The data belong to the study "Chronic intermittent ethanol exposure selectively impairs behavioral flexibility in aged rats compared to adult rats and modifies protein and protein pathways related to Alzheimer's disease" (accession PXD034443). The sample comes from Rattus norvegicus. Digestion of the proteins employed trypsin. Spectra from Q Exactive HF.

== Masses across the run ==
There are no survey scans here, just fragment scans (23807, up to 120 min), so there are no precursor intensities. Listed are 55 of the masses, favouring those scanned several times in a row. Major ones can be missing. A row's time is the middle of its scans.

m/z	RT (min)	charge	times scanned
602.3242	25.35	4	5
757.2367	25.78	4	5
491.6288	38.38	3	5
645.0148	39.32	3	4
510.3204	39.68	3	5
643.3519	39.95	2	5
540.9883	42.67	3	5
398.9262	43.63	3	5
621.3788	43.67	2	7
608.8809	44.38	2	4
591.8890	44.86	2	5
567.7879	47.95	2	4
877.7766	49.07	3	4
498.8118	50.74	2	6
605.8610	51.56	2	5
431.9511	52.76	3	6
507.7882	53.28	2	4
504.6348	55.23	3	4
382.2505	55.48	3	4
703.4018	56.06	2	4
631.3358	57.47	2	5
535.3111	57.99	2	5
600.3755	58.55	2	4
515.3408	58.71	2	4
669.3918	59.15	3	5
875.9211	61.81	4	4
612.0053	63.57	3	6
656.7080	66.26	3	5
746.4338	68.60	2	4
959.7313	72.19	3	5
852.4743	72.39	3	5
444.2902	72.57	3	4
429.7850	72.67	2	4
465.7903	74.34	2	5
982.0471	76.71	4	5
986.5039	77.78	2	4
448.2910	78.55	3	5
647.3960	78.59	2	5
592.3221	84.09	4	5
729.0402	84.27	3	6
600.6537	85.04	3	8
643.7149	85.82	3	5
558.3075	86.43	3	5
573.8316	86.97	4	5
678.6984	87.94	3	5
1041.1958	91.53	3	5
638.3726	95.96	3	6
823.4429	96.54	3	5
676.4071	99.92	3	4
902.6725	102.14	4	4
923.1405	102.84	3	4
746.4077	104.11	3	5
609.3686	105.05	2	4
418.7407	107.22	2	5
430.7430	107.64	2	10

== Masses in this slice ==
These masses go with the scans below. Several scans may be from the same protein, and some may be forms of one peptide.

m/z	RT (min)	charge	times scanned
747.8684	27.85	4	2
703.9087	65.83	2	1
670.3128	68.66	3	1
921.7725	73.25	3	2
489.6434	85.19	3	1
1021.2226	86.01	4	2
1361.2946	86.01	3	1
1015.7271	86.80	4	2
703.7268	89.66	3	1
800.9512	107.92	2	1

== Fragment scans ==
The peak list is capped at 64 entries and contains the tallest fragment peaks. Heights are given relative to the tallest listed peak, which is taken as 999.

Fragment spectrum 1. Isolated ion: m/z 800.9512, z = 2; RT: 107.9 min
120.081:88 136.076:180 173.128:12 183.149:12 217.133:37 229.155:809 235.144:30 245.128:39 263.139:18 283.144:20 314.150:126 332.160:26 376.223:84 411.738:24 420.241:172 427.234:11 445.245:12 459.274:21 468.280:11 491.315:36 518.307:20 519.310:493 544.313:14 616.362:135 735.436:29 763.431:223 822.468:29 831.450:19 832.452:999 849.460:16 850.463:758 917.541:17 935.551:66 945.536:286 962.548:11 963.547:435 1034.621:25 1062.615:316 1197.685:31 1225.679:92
Fragment annotation: 229.16 y2; 376.22 y3; 420.24 b1; 519.31 b2; 616.36 b3; 763.43 b4; 850.46 b5; 963.55 b6; 1062.62 b7; 1225.68 b8; 832.45 b5-H2O; 945.54 b6-H2O; 491.32 a2; 735.44 a4; 822.47 a5; 935.55 a6; 1034.62 a7; 1197.69 a8; 217.13 PF-CO internal; 235.14 VY-CO internal; 245.13 PF internal; 263.14 VY internal; 314.15 PFS-H2O internal; 332.16 PFS internal; 445.25 PFSI internal; 544.31 PFSIV internal; 120.08 immonium F; 136.08 immonium Y
Sequence: [TMTpro]-DVPFSIVYFPL 0.99
Source protein: Mitochondrial glutamate carrier 1 (Slc25a22, A0A0G2K5L2)

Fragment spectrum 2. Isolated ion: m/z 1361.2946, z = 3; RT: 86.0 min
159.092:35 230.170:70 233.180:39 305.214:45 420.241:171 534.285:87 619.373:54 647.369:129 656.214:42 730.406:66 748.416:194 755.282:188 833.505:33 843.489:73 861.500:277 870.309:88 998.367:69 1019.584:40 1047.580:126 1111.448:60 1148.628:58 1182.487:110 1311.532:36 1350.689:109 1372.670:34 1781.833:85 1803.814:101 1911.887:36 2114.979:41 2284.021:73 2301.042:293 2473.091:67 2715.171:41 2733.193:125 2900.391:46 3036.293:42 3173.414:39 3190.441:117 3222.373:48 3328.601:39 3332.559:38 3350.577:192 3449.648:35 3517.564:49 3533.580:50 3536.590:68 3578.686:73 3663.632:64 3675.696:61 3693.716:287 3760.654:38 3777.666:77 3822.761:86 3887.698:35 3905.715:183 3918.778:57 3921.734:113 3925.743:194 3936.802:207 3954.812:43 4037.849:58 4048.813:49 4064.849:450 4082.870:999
Fragment annotation: 656.21 y5; 755.28 y6; 870.31 y7; 998.37 y8; 1111.45 y9; 1182.49 y10; 1311.53 y11; 2114.98 y15; 2301.04 y17; 2473.09 y19; 420.24 b1; 534.29 b2; 647.37 b3; 748.42 b4; 861.50 b5; 1047.58 b6; 1148.63 b7; 1350.69 b9; 1781.83 b13; 2900.39 b20; 2284.02 y17-NH3; 2715.17 y21-NH3; 730.41 b4-H2O; 843.49 b5-H2O; 3918.78 b29-NH3; 619.37 a3; 833.51 a5; 1019.58 a6; 159.09 immonium W; 305.21 tag ion
Sequence: [TMTpro]-DNLTLWTSDMQGDGEEQNK[TMTpro]EALQDVEDENQ + a sodium ion in place of a proton (+21.982 Da) (site open) 0.90
Source protein: 14-3-3 protein epsilon (Ywhae, P62260)

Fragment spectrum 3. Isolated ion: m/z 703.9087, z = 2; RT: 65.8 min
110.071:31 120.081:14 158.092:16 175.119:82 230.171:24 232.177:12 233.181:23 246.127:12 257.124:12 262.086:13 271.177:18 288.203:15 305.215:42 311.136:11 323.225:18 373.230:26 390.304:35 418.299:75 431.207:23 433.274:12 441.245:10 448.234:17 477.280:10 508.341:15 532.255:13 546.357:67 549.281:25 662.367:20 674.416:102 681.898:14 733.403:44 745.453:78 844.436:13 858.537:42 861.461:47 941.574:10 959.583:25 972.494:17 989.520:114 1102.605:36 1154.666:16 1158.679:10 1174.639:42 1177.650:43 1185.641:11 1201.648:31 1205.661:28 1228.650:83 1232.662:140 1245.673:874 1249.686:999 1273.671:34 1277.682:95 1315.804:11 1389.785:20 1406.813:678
Fragment annotation: 175.12 y1; 288.20 y2; 448.23 y3; 549.28 y4; 662.37 y5; 733.40 y6; 861.46 y7; 989.52 y8; 418.30 b1; 546.36 b2; 674.42 b3; 745.45 b4; 858.54 b5; 959.58 b6; 158.09 y1-NH3; 271.18 y2-NH3; 431.21 y3-NH3; 532.26 y4-NH3; 844.44 y7-NH3; 972.49 y8-NH3; 941.57 b6-H2O; 390.30 a1; 1406.81 p; 441.25 QQAL internal; 305.22 tag ion
Sequence: [TMTpro]-LQQALTC[Carbamidomethyl]LR 0.99
Source protein: Kinase suppressor of ras 1 (Ksr1, A0A8I6AAT0)

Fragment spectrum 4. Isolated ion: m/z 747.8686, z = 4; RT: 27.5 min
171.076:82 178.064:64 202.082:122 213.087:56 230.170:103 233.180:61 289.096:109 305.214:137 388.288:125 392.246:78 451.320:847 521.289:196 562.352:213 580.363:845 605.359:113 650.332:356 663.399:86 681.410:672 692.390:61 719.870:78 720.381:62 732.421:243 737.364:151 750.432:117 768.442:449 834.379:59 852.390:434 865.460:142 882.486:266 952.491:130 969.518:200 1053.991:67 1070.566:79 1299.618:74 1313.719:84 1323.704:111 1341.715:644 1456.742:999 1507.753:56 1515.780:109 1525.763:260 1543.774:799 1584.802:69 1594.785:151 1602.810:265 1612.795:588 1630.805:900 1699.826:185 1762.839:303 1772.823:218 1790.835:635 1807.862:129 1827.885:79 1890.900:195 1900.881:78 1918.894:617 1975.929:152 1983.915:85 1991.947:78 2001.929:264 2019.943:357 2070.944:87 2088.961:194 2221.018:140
Fragment annotation: 451.32 y1; 580.36 y2; 681.41 y3; 768.44 y4; 882.49 y5; 969.52 y6; 1070.57 y7; 392.25 b1; 521.29 b2; 650.33 b3; 737.36 b4; 852.39 b5; 1341.72 b7; 1456.74 b8; 1543.77 b9; 1630.81 b10; 1790.84 b11; 1918.89 b12; 2019.94 b13; 1053.99 b14++; 2221.02 b15; 562.35 y2-H2O; 663.40 y3-H2O; 750.43 y4-H2O; 865.46 y5-NH3; 952.49 y6-NH3; 834.38 b5-H2O; 1323.70 b7-H2O; 719.87 b8-H2O++; 1525.76 b9-H2O; 1612.80 b10-H2O; 1772.82 b11-H2O; 1900.88 b12-H2O; 2001.93 b13-H2O; 2088.96 b14-H2O; 1313.72 a7; 1515.78 a9; 1602.81 a10; 1762.84 a11; 1890.90 a12; 1991.95 a13; 202.08 SN internal; 289.10 C[Carbamidomethyl]Q internal; 605.36 N[Deamidated]GK[TMTpro] internal; 692.39 SN[Deamidated]GK[TMTpro] internal; 720.38 N[Deamidated]GK[TMTpro]D internal; 305.21 tag ion
Sequence: [TMTpro]-SEESN[Deamidated]GK[TMTpro]DSSC[Carbamidomethyl]QTSNSTEK[TMTpro] 0.99
Source protein: Breast carcinoma-amplified sequence 1 homolog (Bcas1, Q3ZB98)

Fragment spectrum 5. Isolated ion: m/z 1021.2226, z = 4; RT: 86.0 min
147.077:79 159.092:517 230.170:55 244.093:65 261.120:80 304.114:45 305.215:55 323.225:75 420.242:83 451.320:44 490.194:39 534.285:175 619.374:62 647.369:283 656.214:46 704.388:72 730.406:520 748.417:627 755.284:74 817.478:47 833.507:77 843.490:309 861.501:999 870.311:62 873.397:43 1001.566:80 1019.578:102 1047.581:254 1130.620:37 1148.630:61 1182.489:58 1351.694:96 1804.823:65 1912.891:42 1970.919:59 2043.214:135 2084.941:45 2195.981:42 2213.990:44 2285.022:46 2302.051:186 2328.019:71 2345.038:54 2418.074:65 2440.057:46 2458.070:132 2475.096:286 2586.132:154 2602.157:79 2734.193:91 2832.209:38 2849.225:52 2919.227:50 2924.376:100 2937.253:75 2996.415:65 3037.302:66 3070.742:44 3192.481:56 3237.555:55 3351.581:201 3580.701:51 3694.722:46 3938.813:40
Fragment annotation: 147.08 y1; 261.12 y2; 656.21 y5; 755.28 y6; 870.31 y7; 1182.49 y10; 420.24 b1; 534.29 b2; 647.37 b3; 748.42 b4; 861.50 b5; 1047.58 b6; 1148.63 b7; 244.09 y2-NH3; 730.41 b4-H2O; 843.49 b5-H2O; 1130.62 b7-H2O; 619.37 a3; 833.51 a5; 304.11 TSD internal; 490.19 WTSD internal; 159.09 immonium W; 305.22 tag ion
Sequence: [TMTpro]-DNLTLWTSDMQGDGEEQNK[TMTpro]EALQDVEDENQ plus a sodium ion in place of a proton (+21.982 Da), site not determined 0.40
Source protein: 14-3-3 protein epsilon (Ywhae, P62260), if the peptide is right

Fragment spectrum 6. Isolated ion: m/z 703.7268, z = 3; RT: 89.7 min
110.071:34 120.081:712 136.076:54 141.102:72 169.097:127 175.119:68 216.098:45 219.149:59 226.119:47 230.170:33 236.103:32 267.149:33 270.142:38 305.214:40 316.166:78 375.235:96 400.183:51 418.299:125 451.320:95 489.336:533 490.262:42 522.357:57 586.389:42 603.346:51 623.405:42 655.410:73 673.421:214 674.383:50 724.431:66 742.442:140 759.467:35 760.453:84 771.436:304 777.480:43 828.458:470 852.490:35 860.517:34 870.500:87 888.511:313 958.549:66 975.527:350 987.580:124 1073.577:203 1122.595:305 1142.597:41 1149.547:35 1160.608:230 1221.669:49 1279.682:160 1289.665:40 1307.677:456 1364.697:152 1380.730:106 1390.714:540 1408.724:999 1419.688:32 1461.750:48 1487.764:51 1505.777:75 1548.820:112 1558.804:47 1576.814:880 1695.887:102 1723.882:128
Fragment annotation: 175.12 y1; 375.24 y3; 490.26 y4; 603.35 y5; 674.38 y6; 771.44 y7; 828.46 y8; 975.53 y9; 1122.60 y10; 1221.67 y11; 418.30 b1; 489.34 b2; 586.39 b3; 673.42 b4; 760.45 b5; 888.51 b6; 987.58 b7; 1505.78 y14-H2O; 655.41 b4-H2O; 742.44 b5-H2O; 870.50 b6-H2O; 860.52 a6; 141.10 AP-CO internal; 169.10 AP internal; 216.10 SQ internal; 226.12 GPA internal; 400.18 PSSQ internal; 120.08 immonium F; 305.21 tag ion
Sequence: [TMTpro]-LAPSSQVFFGPALDTVR 0.99
Source protein: Endothelial cell-selective adhesion molecule (Esam, Q6AYD4)

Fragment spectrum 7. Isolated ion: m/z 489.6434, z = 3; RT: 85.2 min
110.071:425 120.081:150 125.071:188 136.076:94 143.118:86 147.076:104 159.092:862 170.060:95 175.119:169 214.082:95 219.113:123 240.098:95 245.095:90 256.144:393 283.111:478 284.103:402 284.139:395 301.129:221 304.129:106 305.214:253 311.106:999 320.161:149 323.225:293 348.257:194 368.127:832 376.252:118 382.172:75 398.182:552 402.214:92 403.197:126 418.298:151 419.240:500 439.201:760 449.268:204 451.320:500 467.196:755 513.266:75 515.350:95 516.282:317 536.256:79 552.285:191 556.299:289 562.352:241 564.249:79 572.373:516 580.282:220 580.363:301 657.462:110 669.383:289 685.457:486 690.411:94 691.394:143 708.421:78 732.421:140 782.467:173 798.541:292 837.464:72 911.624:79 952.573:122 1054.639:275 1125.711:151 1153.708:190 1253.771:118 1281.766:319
Fragment annotation: 175.12 y1; 419.24 y3; 556.30 y4; 669.38 y5; 782.47 y6; 952.57 y8; 515.35 b2; 572.37 b3; 685.46 b4; 798.54 b5; 911.62 b6; 402.21 y3-NH3; 657.46 a4; 110.07 immonium H; 120.08 immonium F; 305.21 tag ion
Sequence: [TMTpro]-PLGLLLHPFR 0.99
Source protein: SEC24 homolog B, COPII coat complex component (Sec24b, A0ABK0LR69)

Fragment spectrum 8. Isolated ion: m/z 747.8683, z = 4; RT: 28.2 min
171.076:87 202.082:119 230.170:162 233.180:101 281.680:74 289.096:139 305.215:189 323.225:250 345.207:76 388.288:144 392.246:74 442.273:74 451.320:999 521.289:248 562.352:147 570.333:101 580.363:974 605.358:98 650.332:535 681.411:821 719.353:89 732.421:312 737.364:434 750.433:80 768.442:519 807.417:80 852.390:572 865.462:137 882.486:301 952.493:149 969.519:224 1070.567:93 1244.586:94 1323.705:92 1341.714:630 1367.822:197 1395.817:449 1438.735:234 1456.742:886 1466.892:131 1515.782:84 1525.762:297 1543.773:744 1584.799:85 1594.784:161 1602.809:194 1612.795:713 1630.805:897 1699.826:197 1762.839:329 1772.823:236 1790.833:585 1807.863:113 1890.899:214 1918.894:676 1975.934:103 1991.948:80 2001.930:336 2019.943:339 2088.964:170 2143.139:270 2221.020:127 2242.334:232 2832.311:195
Same precursor as scan 4. Shared peaks include that scan's b15, y1, y2, y3, y4, y5, y6 and y7.
Fragment annotation: 451.32 y1; 580.36 y2; 681.41 y3; 768.44 y4; 882.49 y5; 969.52 y6; 1070.57 y7; 392.25 b1; 521.29 b2; 650.33 b3; 737.36 b4; 852.39 b5; 1341.71 b7; 1456.74 b8; 1543.77 b9; 1630.81 b10; 1790.83 b11; 1918.89 b12; 2019.94 b13; 2221.02 b15; 562.35 y2-H2O; 281.68 y2-H2O++; 750.43 y4-H2O; 865.46 y5-NH3; 952.49 y6-NH3; 719.35 b4-H2O; 1323.71 b7-H2O; 1438.74 b8-H2O; 1525.76 b9-H2O; 1612.80 b10-H2O; 1772.82 b11-H2O; 2001.93 b13-H2O; 2088.96 b14-H2O; 1515.78 a9; 1602.81 a10; 1762.84 a11; 1890.90 a12; 1991.95 a13; 202.08 SN internal; 289.10 C[Carbamidomethyl]Q internal; 605.36 N[Deamidated]GK[TMTpro] internal; 305.22 tag ion
Sequence: [TMTpro]-SEESN[Deamidated]GK[TMTpro]DSSC[Carbamidomethyl]QTSNSTEK[TMTpro] 0.99
Source protein: Breast carcinoma-amplified sequence 1 homolog (Bcas1, Q3ZB98)

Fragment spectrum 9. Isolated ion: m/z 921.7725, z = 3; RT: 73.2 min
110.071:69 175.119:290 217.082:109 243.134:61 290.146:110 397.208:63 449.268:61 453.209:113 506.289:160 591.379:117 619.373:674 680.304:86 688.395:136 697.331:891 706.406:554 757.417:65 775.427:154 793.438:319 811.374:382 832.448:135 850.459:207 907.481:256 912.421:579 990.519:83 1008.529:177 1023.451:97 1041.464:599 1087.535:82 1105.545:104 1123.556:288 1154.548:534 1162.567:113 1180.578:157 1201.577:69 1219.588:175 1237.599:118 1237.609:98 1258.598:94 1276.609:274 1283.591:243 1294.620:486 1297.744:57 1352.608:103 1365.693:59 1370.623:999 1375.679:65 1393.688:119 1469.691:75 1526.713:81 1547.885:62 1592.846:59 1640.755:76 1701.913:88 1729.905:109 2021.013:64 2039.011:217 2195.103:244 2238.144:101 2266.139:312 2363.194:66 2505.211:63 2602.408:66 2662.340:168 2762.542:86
Fragment annotation: 175.12 y1; 290.15 y2; 453.21 y3; 697.33 y5; 811.37 y6; 912.42 y7; 1041.46 y8; 1154.55 y9; 1283.59 y10; 1370.62 y11; 1469.69 y12; 1526.71 y13; 1640.76 y15; 449.27 b2; 506.29 b3; 619.37 b4; 706.41 b5; 793.44 b6; 850.46 b7; 907.48 b8; 1008.53 b9; 1123.56 b10; 1180.58 b11; 1237.60 b12; 1294.62 b13; 1393.69 b14; 680.30 y5-NH3; 1023.45 y8-H2O; 1352.61 y11-H2O; 688.40 b5-H2O; 775.43 b6-H2O; 832.45 b7-H2O; 990.52 b9-H2O; 1105.55 b10-H2O; 1162.57 b11-H2O; 1219.59 b12-H2O; 1276.61 b13-H2O; 1375.68 b14-H2O; 591.38 a4; 1365.69 a14; 217.08 TD internal; 243.13 EL internal
Sequence: [TMTpro]-GSGLSSGGTDGGGVSELETNPFYDR 0.99
Source protein: ATP synthase mitochondrial F1 complex assembly factor 1 (Predicted), isoform CRA_a (Atpaf1, A6JZ48)

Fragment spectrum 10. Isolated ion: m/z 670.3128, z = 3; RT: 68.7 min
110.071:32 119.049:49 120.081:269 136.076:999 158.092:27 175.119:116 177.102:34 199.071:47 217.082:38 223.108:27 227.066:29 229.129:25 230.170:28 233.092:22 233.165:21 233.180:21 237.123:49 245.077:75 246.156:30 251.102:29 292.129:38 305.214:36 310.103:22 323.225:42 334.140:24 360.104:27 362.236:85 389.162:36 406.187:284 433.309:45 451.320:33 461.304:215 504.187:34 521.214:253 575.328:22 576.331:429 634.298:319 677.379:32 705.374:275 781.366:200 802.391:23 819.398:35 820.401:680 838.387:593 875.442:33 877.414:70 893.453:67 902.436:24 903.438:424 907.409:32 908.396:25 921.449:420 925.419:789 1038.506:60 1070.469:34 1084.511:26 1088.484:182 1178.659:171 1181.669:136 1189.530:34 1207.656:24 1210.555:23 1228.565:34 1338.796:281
Fragment annotation: 175.12 y1; 246.16 y2; 406.19 y3; 521.21 y4; 634.30 y5; 781.37 y6; 838.39 y7; 925.42 y8; 1088.48 y9; 1189.53 y10; 362.24 b1; 461.30 b2; 576.33 b3; 705.37 b4; 820.40 b5; 921.45 b6; 1084.51 b7; 1228.57 b9; 158.09 y1-NH3; 229.13 y2-NH3; 389.16 y3-NH3; 504.19 y4-NH3; 907.41 y8-H2O; 908.40 y8-NH3; 1070.47 y9-H2O; 802.39 b5-H2O; 903.44 b6-H2O; 1210.56 b9-H2O; 433.31 a2; 677.38 a4; 893.45 a6; 199.07 DT-H2O internal; 217.08 DT internal; 223.11 YS-CO internal; 227.07 N[Deamidated]E-H2O internal; 233.09 YS-H2O internal; 245.08 N[Deamidated]E internal; 251.10 YS internal; 292.13 SGF internal; 360.10 N[Deamidated]ED internal; 120.08 immonium F; 136.08 immonium Y; 305.21 tag ion
Sequence: [TMTpro]-GVN[Deamidated]EDTYSGFLDC[Carbamidomethyl]AR 0.99
Source protein: Mitochondrial glutamate carrier 1 (Slc25a22, A0A0G2K5L2)

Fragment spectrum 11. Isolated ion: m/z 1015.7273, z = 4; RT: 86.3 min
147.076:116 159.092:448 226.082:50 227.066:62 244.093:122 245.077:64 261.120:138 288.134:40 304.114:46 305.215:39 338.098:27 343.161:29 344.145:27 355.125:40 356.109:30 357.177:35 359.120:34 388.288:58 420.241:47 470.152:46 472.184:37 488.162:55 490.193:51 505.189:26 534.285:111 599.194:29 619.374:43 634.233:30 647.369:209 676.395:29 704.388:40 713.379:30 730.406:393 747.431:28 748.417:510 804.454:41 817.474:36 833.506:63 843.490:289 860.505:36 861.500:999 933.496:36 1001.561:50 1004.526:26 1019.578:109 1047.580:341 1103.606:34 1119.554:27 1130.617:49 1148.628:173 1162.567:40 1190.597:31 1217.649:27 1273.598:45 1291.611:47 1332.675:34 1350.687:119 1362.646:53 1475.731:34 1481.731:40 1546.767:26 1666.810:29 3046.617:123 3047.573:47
Against scan 2, this peptide measures about 21.98 Da lighter. Recurring here: scan 2's b1, b2, b3, b4, b5, b6, b7 and b9. Moved by the same mass: that scan's y5 to 634.23.
Fragment annotation: 147.08 y1; 261.12 y2; 505.19 y4; 634.23 y5; 420.24 b1; 534.29 b2; 647.37 b3; 748.42 b4; 861.50 b5; 1047.58 b6; 1148.63 b7; 1350.69 b9; 1481.73 b10; 1666.81 b12; 244.09 y2-NH3; 488.16 y4-NH3; 730.41 b4-H2O; 843.49 b5-H2O; 1130.62 b7-H2O; 1217.65 b8-H2O; 1332.68 b9-H2O; 619.37 a3; 833.51 a5; 1019.58 a6; 227.07 ED-H2O internal; 245.08 ED internal; 288.13 WT internal; 304.11 TSD internal; 343.16 QDV internal; 344.15 DVE internal; 357.18 LQD internal; 359.12 DEN internal; 490.19 WTSD internal; 676.40 NK[TMTpro]E internal; 747.43 NK[TMTpro]EA internal; 804.45 EQNK[TMTpro] internal; 159.09 immonium W; 305.22 tag ion
Sequence: [TMTpro]-DNLTLWTSDMQGDGEEQNK[TMTpro]EALQDVEDENQ 0.90
Source protein: 14-3-3 protein epsilon (Ywhae, P62260)

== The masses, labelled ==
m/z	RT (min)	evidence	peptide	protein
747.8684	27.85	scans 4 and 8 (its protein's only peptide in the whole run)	[TMTpro]-SEESN[Deamidated]GK[TMTpro]DSSC[Carbamidomethyl]QTSNSTEK[TMTpro]	Bcas1 (rests on one peptide)
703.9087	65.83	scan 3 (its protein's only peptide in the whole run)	[TMTpro]-LQQALTC[Carbamidomethyl]LR	Ksr1 (rests on one peptide)
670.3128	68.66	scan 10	[TMTpro]-GVN[Deamidated]EDTYSGFLDC[Carbamidomethyl]AR	Slc25a22
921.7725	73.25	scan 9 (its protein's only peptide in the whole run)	[TMTpro]-GSGLSSGGTDGGGVSELETNPFYDR	Atpaf1 (rests on one peptide)
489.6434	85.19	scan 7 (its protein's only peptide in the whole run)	[TMTpro]-PLGLLLHPFR	Sec24b (rests on one peptide)
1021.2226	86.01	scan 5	[TMTpro]-DNLTLWTSDMQGDGEEQNK[TMTpro]EALQDVEDENQ plus a sodium ion in place of a proton (+21.982 Da), site not determined (only a guess)	Ywhae, if the peptide is right
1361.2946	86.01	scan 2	[TMTpro]-DNLTLWTSDMQGDGEEQNK[TMTpro]EALQDVEDENQ + a sodium ion in place of a proton (+21.982 Da) (site open)	Ywhae
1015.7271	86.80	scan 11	[TMTpro]-DNLTLWTSDMQGDGEEQNK[TMTpro]EALQDVEDENQ	Ywhae
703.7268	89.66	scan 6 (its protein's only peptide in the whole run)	[TMTpro]-LAPSSQVFFGPALDTVR	Esam (rests on one peptide)
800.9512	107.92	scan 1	[TMTpro]-DVPFSIVYFPL	Slc25a22

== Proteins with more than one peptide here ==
- Scans 1 and 10: 2 peptides of Mitochondrial glutamate carrier 1 (Slc25a22, A0A0G2K5L2). These scans cover residues 197-207 and 259-273 of its 323 residues.